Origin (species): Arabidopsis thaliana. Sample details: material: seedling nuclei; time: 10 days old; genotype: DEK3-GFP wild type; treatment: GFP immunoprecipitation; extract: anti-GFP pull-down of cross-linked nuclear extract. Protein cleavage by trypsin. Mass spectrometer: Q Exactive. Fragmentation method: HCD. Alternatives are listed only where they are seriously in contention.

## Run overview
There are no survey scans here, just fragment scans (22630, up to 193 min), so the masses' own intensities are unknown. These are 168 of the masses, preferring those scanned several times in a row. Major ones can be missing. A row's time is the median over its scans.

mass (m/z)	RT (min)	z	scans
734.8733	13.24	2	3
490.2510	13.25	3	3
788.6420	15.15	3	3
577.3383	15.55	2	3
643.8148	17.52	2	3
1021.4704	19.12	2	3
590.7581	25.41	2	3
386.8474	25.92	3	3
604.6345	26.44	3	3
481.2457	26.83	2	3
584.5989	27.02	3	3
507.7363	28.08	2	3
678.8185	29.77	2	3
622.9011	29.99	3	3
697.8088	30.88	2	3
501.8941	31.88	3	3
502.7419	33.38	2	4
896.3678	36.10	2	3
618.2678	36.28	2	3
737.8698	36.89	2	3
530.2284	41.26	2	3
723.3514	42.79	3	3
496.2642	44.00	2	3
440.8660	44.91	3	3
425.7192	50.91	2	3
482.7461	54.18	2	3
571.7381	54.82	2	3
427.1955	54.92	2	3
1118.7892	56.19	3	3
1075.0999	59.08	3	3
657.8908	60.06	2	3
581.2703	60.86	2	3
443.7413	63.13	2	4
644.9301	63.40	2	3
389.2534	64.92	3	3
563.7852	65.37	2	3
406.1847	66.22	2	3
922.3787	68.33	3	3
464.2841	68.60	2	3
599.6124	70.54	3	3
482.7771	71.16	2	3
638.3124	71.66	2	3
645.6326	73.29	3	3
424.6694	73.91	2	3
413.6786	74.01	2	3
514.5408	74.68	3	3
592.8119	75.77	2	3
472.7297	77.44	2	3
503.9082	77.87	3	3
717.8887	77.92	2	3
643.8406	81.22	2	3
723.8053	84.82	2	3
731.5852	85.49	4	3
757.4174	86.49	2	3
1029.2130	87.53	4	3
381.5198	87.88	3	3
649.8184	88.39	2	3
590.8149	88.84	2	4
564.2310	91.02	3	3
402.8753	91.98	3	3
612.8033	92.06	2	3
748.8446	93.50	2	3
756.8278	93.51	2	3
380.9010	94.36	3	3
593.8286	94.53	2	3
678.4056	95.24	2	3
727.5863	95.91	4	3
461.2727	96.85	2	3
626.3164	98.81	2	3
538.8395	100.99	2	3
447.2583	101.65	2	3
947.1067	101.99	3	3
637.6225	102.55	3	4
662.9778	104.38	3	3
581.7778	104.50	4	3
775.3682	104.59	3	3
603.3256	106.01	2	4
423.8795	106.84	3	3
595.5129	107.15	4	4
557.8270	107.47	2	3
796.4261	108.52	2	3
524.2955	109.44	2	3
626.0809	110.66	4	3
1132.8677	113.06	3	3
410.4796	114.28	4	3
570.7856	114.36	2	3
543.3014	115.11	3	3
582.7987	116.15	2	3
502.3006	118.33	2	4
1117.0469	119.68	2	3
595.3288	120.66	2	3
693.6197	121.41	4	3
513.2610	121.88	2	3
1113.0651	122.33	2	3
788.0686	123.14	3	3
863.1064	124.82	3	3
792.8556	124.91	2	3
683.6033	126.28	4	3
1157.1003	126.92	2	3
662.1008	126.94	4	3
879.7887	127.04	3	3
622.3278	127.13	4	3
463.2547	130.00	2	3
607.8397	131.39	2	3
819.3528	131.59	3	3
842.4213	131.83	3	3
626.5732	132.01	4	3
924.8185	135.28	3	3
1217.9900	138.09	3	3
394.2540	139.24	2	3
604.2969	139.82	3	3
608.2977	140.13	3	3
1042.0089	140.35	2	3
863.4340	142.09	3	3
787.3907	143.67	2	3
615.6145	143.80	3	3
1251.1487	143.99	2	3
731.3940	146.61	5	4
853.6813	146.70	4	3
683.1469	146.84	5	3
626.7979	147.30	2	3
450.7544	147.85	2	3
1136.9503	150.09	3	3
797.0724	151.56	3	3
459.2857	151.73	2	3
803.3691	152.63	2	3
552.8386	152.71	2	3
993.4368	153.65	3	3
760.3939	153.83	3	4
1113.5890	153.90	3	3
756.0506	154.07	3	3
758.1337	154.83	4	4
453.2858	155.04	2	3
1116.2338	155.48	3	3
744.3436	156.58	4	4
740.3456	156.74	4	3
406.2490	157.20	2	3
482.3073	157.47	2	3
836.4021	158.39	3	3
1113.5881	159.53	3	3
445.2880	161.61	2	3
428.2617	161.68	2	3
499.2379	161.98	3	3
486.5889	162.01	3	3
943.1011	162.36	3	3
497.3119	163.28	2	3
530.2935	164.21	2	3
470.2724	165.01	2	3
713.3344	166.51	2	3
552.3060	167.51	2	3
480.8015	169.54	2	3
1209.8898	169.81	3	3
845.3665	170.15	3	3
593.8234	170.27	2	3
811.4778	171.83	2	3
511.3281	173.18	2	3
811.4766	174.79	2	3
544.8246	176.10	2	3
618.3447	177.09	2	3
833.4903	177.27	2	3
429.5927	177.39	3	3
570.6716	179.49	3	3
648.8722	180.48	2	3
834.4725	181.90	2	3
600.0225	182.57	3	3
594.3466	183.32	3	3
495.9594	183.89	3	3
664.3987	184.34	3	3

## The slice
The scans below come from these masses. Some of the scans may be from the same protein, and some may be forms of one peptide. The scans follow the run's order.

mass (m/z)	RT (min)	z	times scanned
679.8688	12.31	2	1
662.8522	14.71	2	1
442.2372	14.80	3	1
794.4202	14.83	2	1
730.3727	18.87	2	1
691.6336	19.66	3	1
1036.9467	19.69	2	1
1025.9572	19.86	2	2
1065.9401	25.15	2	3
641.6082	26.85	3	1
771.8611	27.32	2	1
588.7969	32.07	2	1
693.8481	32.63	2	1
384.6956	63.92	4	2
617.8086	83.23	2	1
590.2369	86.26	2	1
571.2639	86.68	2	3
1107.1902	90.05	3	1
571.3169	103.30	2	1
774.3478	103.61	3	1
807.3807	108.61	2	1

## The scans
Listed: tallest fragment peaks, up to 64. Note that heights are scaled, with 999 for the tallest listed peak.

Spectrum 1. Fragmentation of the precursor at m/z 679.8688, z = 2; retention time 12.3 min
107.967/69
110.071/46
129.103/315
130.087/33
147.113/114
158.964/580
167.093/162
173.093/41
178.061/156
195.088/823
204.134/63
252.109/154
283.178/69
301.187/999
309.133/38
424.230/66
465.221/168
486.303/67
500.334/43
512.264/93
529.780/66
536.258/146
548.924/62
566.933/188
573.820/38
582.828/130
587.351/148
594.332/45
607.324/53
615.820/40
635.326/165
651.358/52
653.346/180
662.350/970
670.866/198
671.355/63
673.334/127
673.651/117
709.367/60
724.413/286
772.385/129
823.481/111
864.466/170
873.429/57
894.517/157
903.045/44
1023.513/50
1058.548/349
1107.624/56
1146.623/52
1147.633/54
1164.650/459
Plausible peptides: {"GHGGGVAVHTGKPGK": "very strong"}
Annotation: 301.19: y3, 195.09: b2, 1164.65: y13, 1058.55: b12, 129.10: y1-H2O, 724.41: y7, 670.87: prec-H2O++, 465.22: b6, 635.33: b8, 167.09: a2, 894.52: y9, 252.11: b3, 587.35: y6, 536.26: b7, 582.83: y13++, 772.39: b9, 147.11: y1, 823.48: y8, 283.18: y3-H2O, 486.30: y5, 529.78: b12++, 424.23: internal HTGK, 204.13: y2, 671.36: prec-NH3++, 873.43: b10, 1107.62: y12, 651.36: y14++, 110.07: immonium H, 309.13: b4, 573.82: y13-H2O++, 130.09: y1-NH3

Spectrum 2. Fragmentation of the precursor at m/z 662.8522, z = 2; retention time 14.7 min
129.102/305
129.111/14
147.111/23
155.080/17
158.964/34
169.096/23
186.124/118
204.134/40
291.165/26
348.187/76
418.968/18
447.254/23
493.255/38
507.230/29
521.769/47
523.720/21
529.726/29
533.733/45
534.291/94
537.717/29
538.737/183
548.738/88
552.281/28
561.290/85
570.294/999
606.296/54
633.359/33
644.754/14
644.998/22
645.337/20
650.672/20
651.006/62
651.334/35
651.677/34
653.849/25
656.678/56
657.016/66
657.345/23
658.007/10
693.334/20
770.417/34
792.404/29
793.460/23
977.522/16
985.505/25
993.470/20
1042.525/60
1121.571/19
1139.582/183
Plausible peptides: {"GKPGGGTHVSVGSGK": "very strong"}
Annotation: 570.29: y13++, 129.10: y1-H2O, 1139.58: y13, 186.12: b2, 534.29: y6, 561.29: b13++, 348.19: y4, 1042.53: y12, 521.77: y12++, 204.13: y2, 493.26: y11++, 770.42: y8, 633.36: y7, 507.23: internal PGGGTH, 552.28: b13-H2O++, 291.17: y3, 653.85: prec-H2O++, 985.51: y11, 147.11: y1, 169.10: b2-NH3, 447.25: y5, 1121.57: b13, 155.08: internal PG, 977.52: b11

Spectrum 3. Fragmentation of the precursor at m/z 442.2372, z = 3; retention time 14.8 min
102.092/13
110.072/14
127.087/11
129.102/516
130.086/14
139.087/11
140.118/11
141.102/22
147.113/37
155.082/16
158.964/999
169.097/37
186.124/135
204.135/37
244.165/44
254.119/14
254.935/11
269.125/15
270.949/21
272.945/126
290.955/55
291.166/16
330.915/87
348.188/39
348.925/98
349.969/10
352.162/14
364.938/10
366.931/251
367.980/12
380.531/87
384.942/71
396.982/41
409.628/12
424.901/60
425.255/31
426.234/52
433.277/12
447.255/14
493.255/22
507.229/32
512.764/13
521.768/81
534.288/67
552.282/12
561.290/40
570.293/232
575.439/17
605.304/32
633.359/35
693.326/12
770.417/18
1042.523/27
Same neutral mass as scan 2, in a different charge state and at about the same time. The peaks in common include scan 2's y5, y6, y7, y8, y11++, y12, y12++ and y13++.
Plausible peptides: {"GKPGGGTHVSVGSGK": "very strong"}
Annotation: 129.10: y1-H2O, 570.29: y13++, 186.12: b2, 380.53: y13+++, 521.77: y12++, 534.29: y6, 561.29: b13++, 348.19: y4, 147.11: y1, 204.14: y2, 169.10: b2-NH3, 633.36: y7, 507.23: internal PGGGTH, 1042.52: y12, 493.26: y11++, 770.42: y8, 291.17: y3, 269.13: internal PGGG, 447.26: y5, 130.09: y1-NH3, 110.07: immonium H, 512.76: y12-H2O++, 552.28: b13-H2O++

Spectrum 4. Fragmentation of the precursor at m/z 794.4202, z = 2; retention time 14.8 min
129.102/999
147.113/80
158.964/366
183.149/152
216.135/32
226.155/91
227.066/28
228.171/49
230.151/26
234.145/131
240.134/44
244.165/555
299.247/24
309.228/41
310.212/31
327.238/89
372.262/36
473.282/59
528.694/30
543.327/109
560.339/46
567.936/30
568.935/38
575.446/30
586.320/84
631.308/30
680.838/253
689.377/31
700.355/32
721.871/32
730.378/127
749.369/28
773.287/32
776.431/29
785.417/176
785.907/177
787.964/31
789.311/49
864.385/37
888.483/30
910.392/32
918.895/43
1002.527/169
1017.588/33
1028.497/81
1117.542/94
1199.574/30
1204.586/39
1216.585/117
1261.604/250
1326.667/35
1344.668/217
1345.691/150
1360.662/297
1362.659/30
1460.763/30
Plausible peptides: {"KVVGSDNAQESTKPK": "very strong"}
Annotation: 129.10: y1-H2O, 244.17: y2, 1360.66: y13, 680.84: y13++, 1261.60: y12, 1344.67: b13, 785.91: prec-NH3++, 785.42: prec-H2O++, 1002.53: y9, 730.38: y14++, 1216.59: b12, 1117.54: y10, 226.16: y2-H2O, 327.24: b3, 586.32: b6, 1028.50: b10, 147.11: y1, 228.17: b2, 560.34: y5, 309.23: b3-H2O, 1204.59: y11, 372.26: y3, 1326.67: b13-H2O, 721.87: y14-NH3++, 700.36: b7, 689.38: y6, 310.21: b3-NH3, 888.48: y8, 631.31: y12++, 1199.57: b12-NH3, 230.15: internal TK, 299.25: a3

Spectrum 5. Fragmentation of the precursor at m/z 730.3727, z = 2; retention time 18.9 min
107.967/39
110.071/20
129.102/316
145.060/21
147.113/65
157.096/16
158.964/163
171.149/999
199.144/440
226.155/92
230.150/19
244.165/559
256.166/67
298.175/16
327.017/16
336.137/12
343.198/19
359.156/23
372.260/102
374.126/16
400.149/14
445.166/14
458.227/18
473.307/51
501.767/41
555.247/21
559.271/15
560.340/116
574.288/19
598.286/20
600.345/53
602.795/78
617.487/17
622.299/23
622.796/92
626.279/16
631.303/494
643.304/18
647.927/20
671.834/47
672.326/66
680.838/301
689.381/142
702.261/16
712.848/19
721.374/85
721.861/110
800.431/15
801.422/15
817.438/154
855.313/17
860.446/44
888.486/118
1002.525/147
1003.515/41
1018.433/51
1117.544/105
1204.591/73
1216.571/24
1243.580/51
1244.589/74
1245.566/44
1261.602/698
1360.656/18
Relative to scan 4, this peptide measures about 128.10 Da lighter. Recurring here: that scan's y8, y9, y10, y11, y12, y12++, y13 and y13++. Shifted by that mass: that scan's b3 to 199.14 (b2 here), b6 to 458.23 (b5 here), b13 to 1216.57 (b12 here).
Plausible peptides: {"VVGSDNAQESTKPK": "very strong"}
Annotation: 171.15: a2, 1261.60: y12, 244.17: y2, 631.30: y12++, 199.14: b2, 129.10: y1-H2O, 680.84: y13++, 817.44: y7, 1002.53: y9, 689.38: y6, 888.49: y8, 560.34: y5, 721.86: prec-NH3++, 1117.54: y10, 372.26: y3, 226.16: y2-H2O, 622.80: y12-NH3++, 721.37: prec-H2O++, 602.80: y11++, 1244.59: y12-NH3, 1204.59: y11, 256.17: b3, 672.33: y13-NH3++, 147.11: y1, 473.31: y4, 1243.58: y12-H2O, 671.83: y13-H2O++, 501.77: y9++, 1216.57: b12, 622.30: y12-H2O++, 359.16: internal VGSD, 145.06: internal GS, 555.25: b6-NH3, 230.15: internal TK, 343.20: b4, 458.23: b5, 1360.66: y13, 643.30: b7, 157.10: internal VG, 626.28: b7-NH3, 559.27: y10++

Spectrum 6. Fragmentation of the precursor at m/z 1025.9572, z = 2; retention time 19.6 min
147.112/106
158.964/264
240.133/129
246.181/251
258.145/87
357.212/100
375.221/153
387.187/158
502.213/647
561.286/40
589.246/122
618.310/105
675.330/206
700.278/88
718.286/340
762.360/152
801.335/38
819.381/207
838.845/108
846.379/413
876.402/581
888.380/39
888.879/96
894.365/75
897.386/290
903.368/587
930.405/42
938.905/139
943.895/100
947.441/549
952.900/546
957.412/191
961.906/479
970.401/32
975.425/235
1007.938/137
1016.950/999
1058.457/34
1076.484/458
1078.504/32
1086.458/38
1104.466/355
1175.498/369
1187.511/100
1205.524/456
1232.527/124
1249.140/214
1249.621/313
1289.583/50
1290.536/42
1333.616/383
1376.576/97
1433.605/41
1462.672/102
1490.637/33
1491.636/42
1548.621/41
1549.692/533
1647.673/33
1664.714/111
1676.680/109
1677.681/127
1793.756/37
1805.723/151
Plausible peptides: {"KEEDSEKEEAGGSGGGEEVK": "very strong"}
Annotation: 1016.95: prec-H2O++, 502.21: b4, 903.37: b18++, 876.40: y10, 947.44: y11, 952.90: b19++, 1549.69: y16, 961.91: y19++, 1076.48: y12, 1205.52: y13, 846.38: b7, 1333.62: y14, 1175.50: b10, 1104.47: b9, 718.29: b6, 897.39: y18++, 246.18: y2, 975.43: b8, 819.38: y9, 675.33: y7, 957.41: b8-H2O, 387.19: b3, 375.22: y3, 762.36: y8, 1805.72: b18, 240.13: b2-H2O, 1677.68: b17 M+1, 1232.53: b11, 589.25: b5, 1664.71: y17, 1676.68: b17, 838.85: b17++, 147.11: y1, 618.31: y6, 1462.67: y15, 1187.51: y13-H2O, 943.90: b19-H2O++, 357.21: y3-H2O, 1376.58: b13, 888.88: y18-NH3++, 700.28: b6-H2O, 258.15: b2, 894.37: b18-H2O++, 930.41: y11-NH3, 1433.61: b14, 561.29: y5, 888.38: y18-H2O++, 1086.46: b9-H2O, 1793.76: y18

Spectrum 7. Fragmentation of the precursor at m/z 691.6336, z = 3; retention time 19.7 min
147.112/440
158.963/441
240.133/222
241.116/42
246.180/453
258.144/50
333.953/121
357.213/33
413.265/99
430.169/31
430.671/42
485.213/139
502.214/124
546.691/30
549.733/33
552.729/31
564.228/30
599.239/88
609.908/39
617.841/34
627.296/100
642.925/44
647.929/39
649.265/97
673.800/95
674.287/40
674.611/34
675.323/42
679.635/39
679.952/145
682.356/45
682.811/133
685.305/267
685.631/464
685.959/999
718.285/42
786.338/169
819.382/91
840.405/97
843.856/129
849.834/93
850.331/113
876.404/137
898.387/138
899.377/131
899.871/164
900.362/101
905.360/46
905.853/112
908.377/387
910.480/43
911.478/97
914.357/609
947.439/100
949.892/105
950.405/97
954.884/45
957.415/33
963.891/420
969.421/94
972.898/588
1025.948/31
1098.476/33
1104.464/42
Plausible peptides: unidentified

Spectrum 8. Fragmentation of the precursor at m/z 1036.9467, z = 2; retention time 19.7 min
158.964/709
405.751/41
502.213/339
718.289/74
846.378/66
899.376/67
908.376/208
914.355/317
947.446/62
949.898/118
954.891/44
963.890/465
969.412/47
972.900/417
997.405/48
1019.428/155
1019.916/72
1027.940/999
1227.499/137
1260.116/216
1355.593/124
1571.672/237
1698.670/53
Against scan 6, this peptide measures about 21.98 Da heavier. Recurring here: that scan's b4, b6, b7 and y11. Shifted by that mass, divided by the ion's charge: that scan's b8 to 997.41, b17 to 1698.67, b18++ to 914.36, b19++ to 963.89, y13 to 1227.50.
Plausible peptides: {"KEEDSEKEEAGGSGGGEEVK and a sodium ion in place of a proton (+21.982 Da), position not fixed by the fragments": "strong"}
Annotation: 1027.94: prec-H2O++, 963.89: b19++, 972.90: y19++, 502.21: b4, 914.36: b18++, 1571.67: y16, 908.38: y18++, 1227.50: y13, 1355.59: y14, 718.29: b6, 899.38: y18-H2O++, 846.38: b7, 947.45: y11, 1698.67: b17, 997.41: b8, 969.41: a8, 954.89: b19-H2O++

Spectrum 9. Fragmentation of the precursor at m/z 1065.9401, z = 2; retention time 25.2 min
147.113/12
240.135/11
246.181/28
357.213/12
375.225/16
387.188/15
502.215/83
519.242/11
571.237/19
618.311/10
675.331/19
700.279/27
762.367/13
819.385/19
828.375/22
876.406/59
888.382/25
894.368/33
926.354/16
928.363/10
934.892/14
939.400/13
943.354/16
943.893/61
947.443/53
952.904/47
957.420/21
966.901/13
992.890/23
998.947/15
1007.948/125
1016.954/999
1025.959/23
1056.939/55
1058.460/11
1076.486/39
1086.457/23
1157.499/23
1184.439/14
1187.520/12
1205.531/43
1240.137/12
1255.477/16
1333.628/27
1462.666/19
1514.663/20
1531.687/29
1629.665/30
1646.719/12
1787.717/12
Compared with scan 6, the neutral mass is about 79.97 Da heavier. The peaks in common include that scan's y8, y9, y10, y11, y12, y13, y14 and y15. Shifted by that mass, divided by the ion's charge: scan 6's b7 to 926.35, b9 to 1184.44, b10 to 1255.48, b18++ to 943.35, b19++ to 992.89.
Plausible peptides: {"KEEDS[+79.9663]EKEEAGGSGGGEEVK": "very strong"}
Annotation: 1016.95: prec-H3PO4++, 502.22: b4, 943.89: b19-H3PO4++, 876.41: y10, 1056.94: prec-H2O++, 947.44: y11, 952.90: y19-H3PO4++, 1205.53: y13, 1076.49: y12, 894.37: b18-H3PO4++, 1629.67: y16, 1531.69: y16-H3PO4, 246.18: y2, 1333.63: y14, 700.28: b6-H3PO4, 888.38: y18-H3PO4++, 1157.50: b10-H3PO4, 992.89: b19++, 1086.46: b9-H3PO4, 828.38: b7-H3PO4, 957.42: b8-H3PO4, 1462.67: y15, 571.24: b5-H3PO4, 819.39: y9, 675.33: y7, 926.35: b7, 375.23: y3, 943.35: b18++, 1255.48: b10, 387.19: b3, 1184.44: b9, 762.37: y8, 1187.52: y13-H2O, 147.11: y1, 1646.72: y17-H3PO4, 1787.72: b18-H3PO4, 357.21: y3-H2O, 240.14: b2-H2O, 928.36: y18-H2O++, 618.31: y6

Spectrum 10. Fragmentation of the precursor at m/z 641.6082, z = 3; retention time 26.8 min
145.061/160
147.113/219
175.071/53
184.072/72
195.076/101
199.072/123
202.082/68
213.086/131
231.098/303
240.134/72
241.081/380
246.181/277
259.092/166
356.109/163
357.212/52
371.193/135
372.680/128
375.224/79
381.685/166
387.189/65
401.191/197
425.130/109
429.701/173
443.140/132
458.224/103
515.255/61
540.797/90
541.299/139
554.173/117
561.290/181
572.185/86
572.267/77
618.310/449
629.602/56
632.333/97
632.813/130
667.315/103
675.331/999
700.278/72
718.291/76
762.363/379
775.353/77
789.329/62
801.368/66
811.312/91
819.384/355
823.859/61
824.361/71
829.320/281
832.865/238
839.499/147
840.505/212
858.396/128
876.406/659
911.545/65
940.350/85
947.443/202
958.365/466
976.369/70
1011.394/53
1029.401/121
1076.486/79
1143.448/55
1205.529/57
Relative to scan 6, this peptide measures about 128.10 Da lighter. Recurring here: scan 6's y6, y7, y8, y9, y10, y11, y12 and y13. Shifted by that mass: that scan's b3 to 259.09 (b2 here), b7 to 718.29 (b6 here), b9 to 976.37 (b8 here).
Plausible peptides: {"EEDSEKEEAGGSGGGEEVK": "very strong"}
Annotation: 675.33: y7, 876.41: y10, 958.37: b8-H2O, 618.31: y6, 241.08: b2-H2O, 762.36: y8, 819.38: y9, 231.10: a2, 829.32: b7-H2O, 246.18: y2, 832.87: y17++, 147.11: y1, 947.44: y11, 401.19: y9-H2O++, 561.29: y5, 429.70: y10-H2O++, 259.09: b2, 381.69: y8++, 356.11: b3-H2O, 145.06: internal GS, 443.14: b4-H2O, 858.40: y10-H2O, 372.68: y8-H2O++, 1029.40: b9-H2O, 458.22: internal KEEA, 667.32: y14++, 572.19: b5-H2O, 375.22: y3, 1076.49: y12, 775.35: y16++, 718.29: b6, 700.28: b6-H2O, 184.07: internal GGS-H2O, 824.36: y17-H2O++ M+1, 976.37: b8, 202.08: internal GGS, 801.37: y9-H2O, 387.19: internal EKE, 823.86: y17-H2O++, 1205.53: y13, 1143.45: b11-H2O, 357.21: y3-H2O

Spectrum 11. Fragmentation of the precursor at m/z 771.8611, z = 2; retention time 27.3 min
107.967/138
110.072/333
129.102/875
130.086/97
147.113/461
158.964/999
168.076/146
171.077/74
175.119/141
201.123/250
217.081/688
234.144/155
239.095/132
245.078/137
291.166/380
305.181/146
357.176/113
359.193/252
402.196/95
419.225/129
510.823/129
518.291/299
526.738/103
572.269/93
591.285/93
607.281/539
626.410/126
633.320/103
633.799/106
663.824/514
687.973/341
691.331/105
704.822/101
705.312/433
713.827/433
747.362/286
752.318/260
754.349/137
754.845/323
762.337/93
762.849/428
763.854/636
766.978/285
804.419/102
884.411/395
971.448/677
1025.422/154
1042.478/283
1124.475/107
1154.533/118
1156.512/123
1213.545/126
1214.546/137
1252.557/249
Plausible peptides: {"SELGNASHNDVQGSK": "very strong"}
Annotation: 129.10: y1-H2O, 217.08: b2, 971.45: y9, 607.28: y12++, 663.82: y13++, 147.11: y1, 762.85: prec-H2O++, 884.41: y8, 291.17: y3, 110.07: immonium H, 518.29: y5, 747.36: y7, 1042.48: y10, 1252.56: b12, 234.14: y2, 1025.42: b10, 1214.55: y12 M+1, 419.23: y4, 1213.55: y12, 1156.51: y11, 1124.48: b11, 633.32: y6, 130.09: y1-NH3, 402.20: y4-NH3, 572.27: b6

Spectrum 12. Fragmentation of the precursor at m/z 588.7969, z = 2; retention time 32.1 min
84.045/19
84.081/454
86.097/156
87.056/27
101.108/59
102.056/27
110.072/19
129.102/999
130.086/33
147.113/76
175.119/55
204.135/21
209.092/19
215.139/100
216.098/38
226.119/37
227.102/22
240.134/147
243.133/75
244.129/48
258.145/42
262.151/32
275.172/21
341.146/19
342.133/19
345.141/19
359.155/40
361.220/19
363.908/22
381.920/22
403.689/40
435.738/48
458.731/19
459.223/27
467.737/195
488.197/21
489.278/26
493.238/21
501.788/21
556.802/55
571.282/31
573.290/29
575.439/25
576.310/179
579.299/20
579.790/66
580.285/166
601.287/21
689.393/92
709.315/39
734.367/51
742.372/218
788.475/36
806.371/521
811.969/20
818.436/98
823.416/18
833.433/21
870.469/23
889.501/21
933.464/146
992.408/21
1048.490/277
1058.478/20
Plausible peptides: {"KDDEISQVSR": "very strong"}
Annotation: 84.08: immonium K-NH3, 1048.49: y9, 576.31: y5, 580.29: prec-NH3++, 86.10: immonium L/I, 933.46: y8, 818.44: y7, 689.39: y6, 579.79: prec-H2O++, 101.11: a1, 175.12: y1, 244.13: b2, 359.16: b3, 226.12: b2-H2O, 262.15: y2, 573.29: a5, 102.06: immonium E, 489.28: y4, 227.10: b2-NH3, 488.20: b4, 601.29: b5, 342.13: b3-NH3, 361.22: y3, 84.05: immonium E-H2O, 341.15: b3-H2O

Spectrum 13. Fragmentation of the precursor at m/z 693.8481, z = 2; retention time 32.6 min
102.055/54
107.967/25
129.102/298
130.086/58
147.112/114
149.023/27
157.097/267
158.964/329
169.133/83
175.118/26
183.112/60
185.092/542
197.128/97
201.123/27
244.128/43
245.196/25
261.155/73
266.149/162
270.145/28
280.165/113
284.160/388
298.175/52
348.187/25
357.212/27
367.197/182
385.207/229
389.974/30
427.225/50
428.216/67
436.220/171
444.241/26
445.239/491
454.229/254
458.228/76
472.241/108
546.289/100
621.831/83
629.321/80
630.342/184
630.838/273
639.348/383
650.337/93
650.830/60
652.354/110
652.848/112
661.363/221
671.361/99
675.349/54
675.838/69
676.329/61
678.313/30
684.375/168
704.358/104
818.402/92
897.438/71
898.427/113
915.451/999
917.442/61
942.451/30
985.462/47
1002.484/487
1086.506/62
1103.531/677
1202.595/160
Plausible peptides: {"SPVTSPNGTTPSNK": "very strong"}
Annotation: 915.45: y9, 1103.53: y11, 185.09: b2, 445.24: y4, 1002.48: y10, 284.16: b3, 129.10: y1-H2O, 157.10: a2, 454.23: b5-H2O, 385.21: b4, 367.20: b4-H2O, 266.15: b3-H2O, 1202.60: y12, 147.11: y1, 280.17: internal PVT-H2O, 898.43: y9-NH3, 472.24: b5, 704.36: y7, 546.29: y5, 197.13: internal PV, 650.34: y13++, 818.40: y8, 169.13: internal PV-CO, 629.32: y6-H2O, 458.23: y9++, 261.16: y2, 897.44: y9-H2O, 428.22: y4-NH3, 1086.51: y11-NH3, 183.11: internal VT-H2O, 130.09: y1-NH3, 298.18: internal PVT, 427.23: y4-H2O, 985.46: y10-NH3, 244.13: y2-NH3, 942.45: b10, 357.21: a4, 201.12: internal VT, 444.24: a5, 348.19: y3

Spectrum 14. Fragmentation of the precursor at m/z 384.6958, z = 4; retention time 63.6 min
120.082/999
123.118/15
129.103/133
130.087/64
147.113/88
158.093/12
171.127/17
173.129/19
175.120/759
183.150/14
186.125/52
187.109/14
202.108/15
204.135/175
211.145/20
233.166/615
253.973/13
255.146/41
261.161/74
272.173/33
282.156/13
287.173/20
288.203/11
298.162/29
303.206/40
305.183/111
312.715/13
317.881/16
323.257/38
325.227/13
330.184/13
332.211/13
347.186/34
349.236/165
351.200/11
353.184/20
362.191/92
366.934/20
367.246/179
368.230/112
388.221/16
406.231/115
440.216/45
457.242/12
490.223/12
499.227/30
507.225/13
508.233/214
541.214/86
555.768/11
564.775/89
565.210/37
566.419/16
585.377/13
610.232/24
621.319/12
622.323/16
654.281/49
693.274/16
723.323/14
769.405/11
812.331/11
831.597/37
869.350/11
Plausible peptides: no peptide assigned

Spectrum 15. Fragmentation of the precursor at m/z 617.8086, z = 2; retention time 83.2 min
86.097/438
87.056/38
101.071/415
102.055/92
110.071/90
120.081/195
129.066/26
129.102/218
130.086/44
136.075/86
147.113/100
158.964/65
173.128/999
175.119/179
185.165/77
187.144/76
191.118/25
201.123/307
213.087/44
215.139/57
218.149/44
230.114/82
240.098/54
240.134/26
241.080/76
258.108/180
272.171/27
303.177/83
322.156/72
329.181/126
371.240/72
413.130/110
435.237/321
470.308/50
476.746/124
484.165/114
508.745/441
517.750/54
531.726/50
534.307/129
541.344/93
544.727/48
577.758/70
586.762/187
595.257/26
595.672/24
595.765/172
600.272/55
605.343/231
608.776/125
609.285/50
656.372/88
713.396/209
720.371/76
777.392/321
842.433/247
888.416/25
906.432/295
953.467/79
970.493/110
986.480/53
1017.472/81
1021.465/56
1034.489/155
Plausible peptides: {"SIQEGDAVLM[+15.9949]R": "very strong"}
Annotation: 173.13: a2, 508.75: y9-H2O++, 86.10: immonium L/I, 101.07: immonium Q, 435.24: y3, 777.39: y7, 201.12: b2, 906.43: y8, 842.43: y8-CH4SO, 605.34: y5, 713.40: y7-CH4SO, 258.11: internal QE, 175.12: y1, 1034.49: y9, 534.31: y4, 329.18: b3, 970.49: y9-CH4SO, 541.34: y5-CH4SO, 102.06: immonium E, 656.37: y6-CH4SO, 303.18: y5++, 230.11: internal QE-CO, 1017.47: y9-NH3, 720.37: y6, 371.24: y3-CH4SO, 322.16: y2, 517.75: y9++, 240.10: internal QE-H2O, 470.31: y4-CH4SO, 888.42: y8-H2O

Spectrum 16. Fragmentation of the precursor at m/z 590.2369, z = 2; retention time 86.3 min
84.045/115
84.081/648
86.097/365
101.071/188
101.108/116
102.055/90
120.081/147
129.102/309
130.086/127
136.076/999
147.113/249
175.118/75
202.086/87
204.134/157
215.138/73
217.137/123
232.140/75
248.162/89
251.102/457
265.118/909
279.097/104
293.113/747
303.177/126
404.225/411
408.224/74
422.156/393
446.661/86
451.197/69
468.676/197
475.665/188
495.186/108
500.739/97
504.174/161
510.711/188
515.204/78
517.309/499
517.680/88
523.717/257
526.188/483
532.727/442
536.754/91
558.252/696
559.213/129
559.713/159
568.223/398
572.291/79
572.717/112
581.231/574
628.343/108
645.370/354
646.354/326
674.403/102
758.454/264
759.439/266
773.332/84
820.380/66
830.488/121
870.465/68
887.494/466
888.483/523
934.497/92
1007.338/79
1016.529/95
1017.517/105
Plausible peptides: {"DYQELMNTK, carrying a calcium ion in place of two protons (+37.947 Da) at an undetermined site": "weak"}
Annotation: 136.08: immonium Y, 84.08: immonium K-NH3, 581.23: prec-H2O++, 251.10: a2, 532.73: y8++, 86.10: immonium L/I, 129.10: y1-H2O, 523.72: y8-H2O++, 147.11: y1, 101.07: immonium Q, 130.09: y1-NH3, 101.11: immonium K, 84.05: immonium Q-NH3, 279.10: b2, 248.16: y2, 773.33: y6, 451.20: y7++

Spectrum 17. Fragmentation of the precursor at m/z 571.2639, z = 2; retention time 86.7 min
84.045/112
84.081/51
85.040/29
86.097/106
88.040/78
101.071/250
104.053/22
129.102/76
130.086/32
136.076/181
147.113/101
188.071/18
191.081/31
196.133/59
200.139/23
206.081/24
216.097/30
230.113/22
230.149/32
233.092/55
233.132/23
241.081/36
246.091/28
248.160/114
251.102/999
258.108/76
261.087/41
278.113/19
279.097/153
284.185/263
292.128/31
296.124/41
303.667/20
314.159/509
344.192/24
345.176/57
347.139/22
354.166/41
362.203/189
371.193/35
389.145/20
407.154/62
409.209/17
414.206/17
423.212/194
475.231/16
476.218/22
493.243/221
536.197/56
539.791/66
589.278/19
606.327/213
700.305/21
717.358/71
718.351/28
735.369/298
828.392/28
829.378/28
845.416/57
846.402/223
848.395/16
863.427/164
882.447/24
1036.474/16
Plausible peptides: {"DYQELMNTK": "very strong"}
Annotation: 251.10: a2, 735.37: y6, 101.07: immonium Q, 846.40: y7-NH3, 493.24: y4, 606.33: y5, 423.21: y7-H2O++, 362.20: y3, 136.08: immonium Y, 863.43: y7, 279.10: b2, 248.16: y2, 84.05: immonium E-H2O, 86.10: immonium L/I, 147.11: y1, 88.04: a1, 258.11: internal QE, 129.10: y1-H2O, 717.36: y6-H2O, 407.15: b3, 345.18: y3-NH3, 845.42: y7-H2O, 536.20: b4, 84.08: immonium K-NH3, 261.09: b2-H2O, 371.19: internal QEL, 230.15: y2-H2O, 130.09: y1-NH3, 292.13: internal YQ, 216.10: internal NT, 246.09: internal MN, 344.19: y3-H2O, 104.05: immonium M, 476.22: y4-NH3, 230.11: internal QE-CO, 347.14: internal MNT, 389.15: b3-H2O, 303.67: y5++, 475.23: y4-H2O

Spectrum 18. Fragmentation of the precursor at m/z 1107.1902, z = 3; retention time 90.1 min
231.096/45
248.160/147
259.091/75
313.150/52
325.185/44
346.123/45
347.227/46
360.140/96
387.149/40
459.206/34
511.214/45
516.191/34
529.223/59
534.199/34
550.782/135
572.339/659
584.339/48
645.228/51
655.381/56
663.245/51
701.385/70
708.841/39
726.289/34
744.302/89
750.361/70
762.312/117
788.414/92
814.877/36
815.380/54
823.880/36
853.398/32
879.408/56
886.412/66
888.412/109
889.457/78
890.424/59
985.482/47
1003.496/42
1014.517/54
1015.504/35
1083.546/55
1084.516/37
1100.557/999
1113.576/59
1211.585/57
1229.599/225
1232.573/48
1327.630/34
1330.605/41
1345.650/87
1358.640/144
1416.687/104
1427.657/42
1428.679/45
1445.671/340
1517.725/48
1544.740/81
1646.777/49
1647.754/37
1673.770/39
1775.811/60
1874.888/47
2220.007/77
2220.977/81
Plausible peptides: {"ESSTEEVKPSASIATEEVSEEPNTSEPQVTK": "very strong"}
Annotation: 1100.56: y10, 572.34: y5, 1445.67: y13, 1229.60: y11, 248.16: y2, 1358.64: y12, 550.78: y10++, 762.31: b7, 888.41: b17++, 1416.69: b14, 360.14: internal TEE, 788.41: y7, 744.30: b7-H2O, 1345.65: b13, 1544.74: y14, 889.46: y8, 2220.01: b21, 259.09: internal EE, 750.36: b15-H2O++, 701.39: y6, 1775.81: b17, 890.42: b8, 529.22: internal PNTSE, 1211.59: y11-H2O, 879.41: b17-H2O++, 1083.55: y10-NH3, 815.38: b16-NH3++, 313.15: internal PNT, 645.23: b6-H2O, 663.25: b6, 1646.78: b16, 1232.57: b12, 1517.73: b15, 1874.89: b18, 985.48: y9-H2O, 347.23: y3, 231.10: internal TE, 346.12: internal SEE, 325.19: internal PQV, 1003.50: y9, 1427.66: y13-H2O, 387.15: b4-H2O, 1673.77: y15, 708.84: b14++, 823.88: b16++, 814.88: b16-H2O++, 1327.63: b13-H2O, 534.20: b5, 459.21: internal TEEV, 516.19: b5-H2O

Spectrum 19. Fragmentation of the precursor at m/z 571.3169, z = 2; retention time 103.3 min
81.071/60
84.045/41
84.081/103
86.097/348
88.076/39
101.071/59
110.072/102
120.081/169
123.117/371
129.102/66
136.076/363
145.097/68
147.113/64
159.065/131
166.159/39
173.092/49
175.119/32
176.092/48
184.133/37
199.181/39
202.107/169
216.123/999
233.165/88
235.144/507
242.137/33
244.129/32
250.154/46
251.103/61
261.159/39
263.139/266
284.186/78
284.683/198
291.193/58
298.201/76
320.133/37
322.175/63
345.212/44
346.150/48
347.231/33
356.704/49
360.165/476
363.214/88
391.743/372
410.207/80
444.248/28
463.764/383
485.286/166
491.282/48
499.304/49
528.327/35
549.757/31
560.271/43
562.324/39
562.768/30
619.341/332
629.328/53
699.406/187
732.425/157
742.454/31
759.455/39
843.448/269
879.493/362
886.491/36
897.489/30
Plausible peptides: {"YVFLGAGSSLK": "very strong"}
Annotation: 235.14: a2, 136.08: immonium Y, 879.49: y9, 86.10: immonium L/I, 619.34: y7, 263.14: b2, 120.08: immonium F, 732.43: y8, 84.08: immonium K-NH3, 410.21: b3, 129.10: y1-H2O, 147.11: y1, 491.28: y5, 562.32: y6, 347.23: y3

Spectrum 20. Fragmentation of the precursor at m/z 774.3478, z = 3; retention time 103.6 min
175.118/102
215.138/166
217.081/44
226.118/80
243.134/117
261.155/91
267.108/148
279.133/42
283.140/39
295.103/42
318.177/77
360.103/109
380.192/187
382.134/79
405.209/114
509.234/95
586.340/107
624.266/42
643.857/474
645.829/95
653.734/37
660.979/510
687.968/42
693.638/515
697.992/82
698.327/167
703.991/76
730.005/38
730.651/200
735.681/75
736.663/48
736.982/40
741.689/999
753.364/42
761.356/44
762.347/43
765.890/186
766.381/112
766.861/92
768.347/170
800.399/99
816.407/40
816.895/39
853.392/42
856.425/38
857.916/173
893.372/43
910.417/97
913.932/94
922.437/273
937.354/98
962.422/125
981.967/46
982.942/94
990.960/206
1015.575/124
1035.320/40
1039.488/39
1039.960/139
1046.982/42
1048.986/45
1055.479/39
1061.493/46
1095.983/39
Plausible peptides: {"IEHEDS[+79.9663]EDDRPLSSILSGNK": "very strong"}
Annotation: 741.69: prec-H3PO4+++, 693.64: y18+++, 643.86: y12++, 922.44: y17-H3PO4++, 990.96: y18-H3PO4++, 380.19: b3, 765.89: y14++, 857.92: y16-H3PO4++, 768.35: prec-H2O+++, 215.14: a2, 267.11: internal EH, 1039.96: y18++, 962.42: y17-H2O++, 1015.58: y10, 243.13: b2, 405.21: y4, 360.10: internal EDD, 586.34: y11++, 800.40: y15-H3PO4++, 937.35: b8-H3PO4, 509.23: b4, 261.16: y2, 382.13: internal HED, 318.18: y3, 893.37: b15-H2O++, 853.39: b15-H3PO4++, 624.27: b5, 1035.32: b8, 1055.48: y19-H3PO4++, 653.73: b10++

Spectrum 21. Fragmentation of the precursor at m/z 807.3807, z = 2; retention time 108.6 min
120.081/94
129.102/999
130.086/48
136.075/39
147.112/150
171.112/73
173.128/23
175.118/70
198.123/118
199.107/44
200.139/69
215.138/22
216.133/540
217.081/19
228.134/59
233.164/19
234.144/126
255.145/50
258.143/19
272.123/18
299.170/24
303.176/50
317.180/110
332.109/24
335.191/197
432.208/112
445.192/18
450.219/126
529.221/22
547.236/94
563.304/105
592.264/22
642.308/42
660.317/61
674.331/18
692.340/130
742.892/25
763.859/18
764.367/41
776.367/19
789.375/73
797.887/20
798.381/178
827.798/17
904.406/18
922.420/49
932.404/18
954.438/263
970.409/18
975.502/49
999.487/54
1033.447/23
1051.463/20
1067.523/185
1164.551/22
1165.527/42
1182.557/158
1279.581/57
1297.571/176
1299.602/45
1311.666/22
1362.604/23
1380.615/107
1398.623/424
Plausible peptides: {"SKTDDLFDELDTSK": "very strong"}
Annotation: 129.10: y1-H2O, 216.13: b2, 1398.62: y12, 954.44: y8, 335.19: y3, 1067.52: y9, 798.38: prec-H2O++, 1297.57: y11, 1182.56: y10, 147.11: y1, 692.34: y6, 450.22: y4, 234.14: y2, 198.12: b2-H2O, 432.21: b4, 317.18: b3, 1380.62: b12, 563.30: y5, 120.08: immonium F, 547.24: b5, 789.38: b7-H2O, 660.32: b6, 1279.58: b11, 922.42: b8, 130.09: y1-NH3, 199.11: b2-NH3, 642.31: b6-H2O, 1165.53: y10-NH3, 299.17: b3-H2O, 332.11: internal TDD, 1362.60: b12-H2O, 1033.45: b9-H2O, 1164.55: b10, 529.22: b5-H2O, 1051.46: b9, 217.08: internal TD, 763.86: y13++, 904.41: b8-H2O, 674.33: y6-H2O, 445.19: internal TDDL

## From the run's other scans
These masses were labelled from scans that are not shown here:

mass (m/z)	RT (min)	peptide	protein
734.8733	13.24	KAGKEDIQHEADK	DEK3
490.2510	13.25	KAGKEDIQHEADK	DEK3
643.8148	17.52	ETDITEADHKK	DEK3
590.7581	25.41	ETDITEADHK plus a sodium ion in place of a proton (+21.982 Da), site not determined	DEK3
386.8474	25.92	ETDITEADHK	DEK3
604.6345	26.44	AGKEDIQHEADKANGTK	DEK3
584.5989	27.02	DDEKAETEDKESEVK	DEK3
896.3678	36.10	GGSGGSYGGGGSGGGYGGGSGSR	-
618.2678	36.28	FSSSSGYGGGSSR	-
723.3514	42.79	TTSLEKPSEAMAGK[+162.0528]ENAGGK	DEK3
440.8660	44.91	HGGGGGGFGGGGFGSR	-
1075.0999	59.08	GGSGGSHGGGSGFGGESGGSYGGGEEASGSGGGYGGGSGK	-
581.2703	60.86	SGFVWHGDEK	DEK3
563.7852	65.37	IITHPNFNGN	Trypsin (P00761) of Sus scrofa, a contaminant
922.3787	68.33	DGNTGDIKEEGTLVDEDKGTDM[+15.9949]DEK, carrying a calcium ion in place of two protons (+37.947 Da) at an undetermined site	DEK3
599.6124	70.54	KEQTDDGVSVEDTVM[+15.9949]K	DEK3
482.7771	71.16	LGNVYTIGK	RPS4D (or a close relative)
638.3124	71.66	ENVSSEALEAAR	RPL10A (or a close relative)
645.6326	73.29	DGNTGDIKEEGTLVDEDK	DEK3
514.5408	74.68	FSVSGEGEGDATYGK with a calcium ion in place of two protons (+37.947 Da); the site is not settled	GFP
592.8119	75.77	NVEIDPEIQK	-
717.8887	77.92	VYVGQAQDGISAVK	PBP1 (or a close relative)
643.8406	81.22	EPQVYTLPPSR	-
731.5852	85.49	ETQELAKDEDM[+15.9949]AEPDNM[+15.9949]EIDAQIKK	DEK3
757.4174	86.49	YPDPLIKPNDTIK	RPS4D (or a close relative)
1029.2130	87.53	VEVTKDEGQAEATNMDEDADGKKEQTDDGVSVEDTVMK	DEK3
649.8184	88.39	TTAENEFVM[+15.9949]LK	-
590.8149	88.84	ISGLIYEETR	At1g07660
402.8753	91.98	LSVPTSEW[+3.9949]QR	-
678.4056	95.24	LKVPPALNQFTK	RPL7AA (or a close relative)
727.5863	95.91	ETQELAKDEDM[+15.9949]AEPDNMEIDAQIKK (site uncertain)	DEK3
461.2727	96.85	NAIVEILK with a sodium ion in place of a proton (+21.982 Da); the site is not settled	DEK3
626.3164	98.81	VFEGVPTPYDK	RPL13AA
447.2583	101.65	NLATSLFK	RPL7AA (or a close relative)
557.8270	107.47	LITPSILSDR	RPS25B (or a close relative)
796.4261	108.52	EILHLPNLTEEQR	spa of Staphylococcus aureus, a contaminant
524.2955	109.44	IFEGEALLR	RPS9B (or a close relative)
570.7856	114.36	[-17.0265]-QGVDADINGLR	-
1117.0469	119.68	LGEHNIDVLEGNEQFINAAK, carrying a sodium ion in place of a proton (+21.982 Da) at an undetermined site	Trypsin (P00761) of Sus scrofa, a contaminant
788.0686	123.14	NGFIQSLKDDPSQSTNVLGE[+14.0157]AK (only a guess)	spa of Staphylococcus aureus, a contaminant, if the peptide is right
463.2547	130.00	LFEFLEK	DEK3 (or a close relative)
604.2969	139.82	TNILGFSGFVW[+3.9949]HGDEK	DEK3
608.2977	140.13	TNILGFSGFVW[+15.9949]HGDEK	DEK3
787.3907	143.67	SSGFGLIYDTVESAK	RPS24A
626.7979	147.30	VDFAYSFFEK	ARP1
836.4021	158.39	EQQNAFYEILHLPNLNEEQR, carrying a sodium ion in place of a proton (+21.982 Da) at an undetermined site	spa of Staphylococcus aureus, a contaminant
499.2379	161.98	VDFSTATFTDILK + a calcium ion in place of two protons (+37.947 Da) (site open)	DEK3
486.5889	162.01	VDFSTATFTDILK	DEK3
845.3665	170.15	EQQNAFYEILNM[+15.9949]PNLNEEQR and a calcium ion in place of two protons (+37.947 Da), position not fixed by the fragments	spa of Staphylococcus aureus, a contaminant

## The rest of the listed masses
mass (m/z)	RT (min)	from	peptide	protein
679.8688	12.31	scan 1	GHGGGVAVHTGKPGK	RD22
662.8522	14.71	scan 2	GKPGGGTHVSVGSGK	RD22
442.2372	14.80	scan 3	GKPGGGTHVSVGSGK	RD22
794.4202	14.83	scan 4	KVVGSDNAQESTKPK	PDS5C
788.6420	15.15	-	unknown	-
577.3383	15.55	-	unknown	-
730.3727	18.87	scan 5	VVGSDNAQESTKPK	PDS5C
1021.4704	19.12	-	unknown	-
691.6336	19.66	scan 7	unknown	-
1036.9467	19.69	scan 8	KEEDSEKEEAGGSGGGEEVK plus a sodium ion in place of a proton (+21.982 Da), site not determined	DEK3
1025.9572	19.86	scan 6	KEEDSEKEEAGGSGGGEEVK	DEK3
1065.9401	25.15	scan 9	KEEDS[+79.9663]EKEEAGGSGGGEEVK	DEK3
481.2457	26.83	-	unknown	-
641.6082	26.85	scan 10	EEDSEKEEAGGSGGGEEVK	DEK3
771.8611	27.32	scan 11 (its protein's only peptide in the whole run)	SELGNASHNDVQGSK	DRIP2 (rests on one peptide)
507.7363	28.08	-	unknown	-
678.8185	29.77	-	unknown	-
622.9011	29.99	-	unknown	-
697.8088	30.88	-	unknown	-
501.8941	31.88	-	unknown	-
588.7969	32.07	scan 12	KDDEISQVSR	PDS5C
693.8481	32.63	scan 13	SPVTSPNGTTPSNK	TOP1A
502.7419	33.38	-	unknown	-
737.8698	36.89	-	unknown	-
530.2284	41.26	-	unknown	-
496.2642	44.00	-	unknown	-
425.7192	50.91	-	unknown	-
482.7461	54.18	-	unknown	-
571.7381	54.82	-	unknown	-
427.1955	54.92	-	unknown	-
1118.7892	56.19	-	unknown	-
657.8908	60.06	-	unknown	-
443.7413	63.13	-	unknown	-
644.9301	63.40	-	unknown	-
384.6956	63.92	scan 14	unknown	-
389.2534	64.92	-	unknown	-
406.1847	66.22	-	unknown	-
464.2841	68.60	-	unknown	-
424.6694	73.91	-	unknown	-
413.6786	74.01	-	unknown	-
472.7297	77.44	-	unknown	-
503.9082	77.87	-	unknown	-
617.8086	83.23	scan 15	SIQEGDAVLM[+15.9949]R	SHL
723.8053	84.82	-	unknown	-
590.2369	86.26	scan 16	DYQELMNTK, carrying a calcium ion in place of two protons (+37.947 Da) at an undetermined site (uncertain)	-
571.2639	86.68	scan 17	DYQELMNTK	-
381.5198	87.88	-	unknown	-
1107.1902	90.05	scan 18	ESSTEEVKPSASIATEEVSEEPNTSEPQVTK	PDS5C
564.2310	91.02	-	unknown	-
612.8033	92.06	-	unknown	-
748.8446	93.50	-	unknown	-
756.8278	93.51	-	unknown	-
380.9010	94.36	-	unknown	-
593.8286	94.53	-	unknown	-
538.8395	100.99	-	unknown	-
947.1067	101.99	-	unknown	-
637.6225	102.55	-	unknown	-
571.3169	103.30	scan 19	YVFLGAGSSLK	TOP1A
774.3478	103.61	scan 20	IEHEDS[+79.9663]EDDRPLSSILSGNK	TOP1A
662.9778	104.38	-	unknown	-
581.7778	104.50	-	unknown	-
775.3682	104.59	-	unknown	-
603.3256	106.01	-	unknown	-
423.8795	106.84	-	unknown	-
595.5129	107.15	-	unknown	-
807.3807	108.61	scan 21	SKTDDLFDELDTSK	TOP1A (or a close relative)
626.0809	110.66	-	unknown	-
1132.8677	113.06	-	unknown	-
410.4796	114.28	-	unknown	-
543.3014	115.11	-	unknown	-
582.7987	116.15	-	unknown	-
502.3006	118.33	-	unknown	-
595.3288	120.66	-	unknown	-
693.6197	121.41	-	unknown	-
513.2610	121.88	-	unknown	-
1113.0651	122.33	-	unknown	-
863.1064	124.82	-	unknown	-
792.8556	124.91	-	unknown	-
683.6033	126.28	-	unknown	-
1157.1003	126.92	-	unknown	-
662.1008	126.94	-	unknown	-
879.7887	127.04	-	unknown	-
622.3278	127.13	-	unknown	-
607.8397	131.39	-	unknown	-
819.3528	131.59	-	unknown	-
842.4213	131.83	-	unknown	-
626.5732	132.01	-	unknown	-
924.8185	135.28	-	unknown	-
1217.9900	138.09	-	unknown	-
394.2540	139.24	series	probably a PEG-type polymer or detergent, one of a series 44.026 Da apart in neutral mass	-
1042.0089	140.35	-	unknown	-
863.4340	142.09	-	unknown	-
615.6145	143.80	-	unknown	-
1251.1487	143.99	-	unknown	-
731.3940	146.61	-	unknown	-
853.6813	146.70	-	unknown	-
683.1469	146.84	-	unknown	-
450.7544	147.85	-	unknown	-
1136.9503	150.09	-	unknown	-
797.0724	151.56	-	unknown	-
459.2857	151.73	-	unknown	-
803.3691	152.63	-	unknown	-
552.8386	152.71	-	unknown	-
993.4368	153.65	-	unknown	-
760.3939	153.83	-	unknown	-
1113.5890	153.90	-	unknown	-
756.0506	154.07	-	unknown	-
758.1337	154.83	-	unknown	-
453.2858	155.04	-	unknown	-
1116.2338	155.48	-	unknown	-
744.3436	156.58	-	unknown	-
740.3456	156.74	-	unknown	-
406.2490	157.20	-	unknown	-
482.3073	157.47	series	probably a PEG-type polymer or detergent, one of a series 44.026 Da apart in neutral mass	-
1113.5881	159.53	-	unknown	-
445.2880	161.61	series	probably a PEG-type polymer or detergent, one of a series 44.026 Da apart in neutral mass	-
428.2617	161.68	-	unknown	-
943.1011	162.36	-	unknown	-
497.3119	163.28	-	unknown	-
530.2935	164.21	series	probably a PEG-type polymer or detergent, one of a series 44.026 Da apart in neutral mass	-
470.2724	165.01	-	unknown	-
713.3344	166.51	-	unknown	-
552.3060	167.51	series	probably a PEG-type polymer or detergent, one of a series 44.026 Da apart in neutral mass	-
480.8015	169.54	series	probably a PEG-type polymer or detergent, one of a series 44.026 Da apart in neutral mass	-
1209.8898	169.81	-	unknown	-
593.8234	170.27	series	probably a PEG-type polymer or detergent, one of a series 44.026 Da apart in neutral mass	-
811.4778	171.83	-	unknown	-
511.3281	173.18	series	probably a PEG-type polymer or detergent, one of a series 44.026 Da apart in neutral mass	-
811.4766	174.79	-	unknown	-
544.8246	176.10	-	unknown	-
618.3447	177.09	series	probably a PEG-type polymer or detergent, one of a series 44.026 Da apart in neutral mass	-
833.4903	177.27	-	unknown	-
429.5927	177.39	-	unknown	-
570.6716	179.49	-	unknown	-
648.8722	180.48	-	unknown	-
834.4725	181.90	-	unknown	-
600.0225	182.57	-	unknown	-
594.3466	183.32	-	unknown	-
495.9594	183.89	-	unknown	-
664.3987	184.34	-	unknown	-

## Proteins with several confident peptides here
- Scans 1, 2 and 3: 2 peptides of BURP domain protein RD22 (RD22, Q08298). These scans cover residues 94-123 of its 392 residues.
- Scans 4, 5, 12 and 18: 4 peptides of Sister chromatid cohesion protein PDS5 homolog C (PDS5C, Q8GUP3). These scans cover residues 202-211, 459-489 and 524-538 of its 873 residues.
- Scans 6, 8, 9 and 10: 2 peptides of DEK domain-containing chromatin-associated protein 3 (DEK3, Q9SUA1). These scans cover residues 743-762 of its 763 residues.
- Scans 13, 19, 20 and 21: 4 peptides of DNA topoisomerase 1 alpha (TOP1A, P30181). These scans cover residues 59-72, 117-136, 578-588 and 705-718 of its 916 residues. 1 of the peptides could also come from a close relative.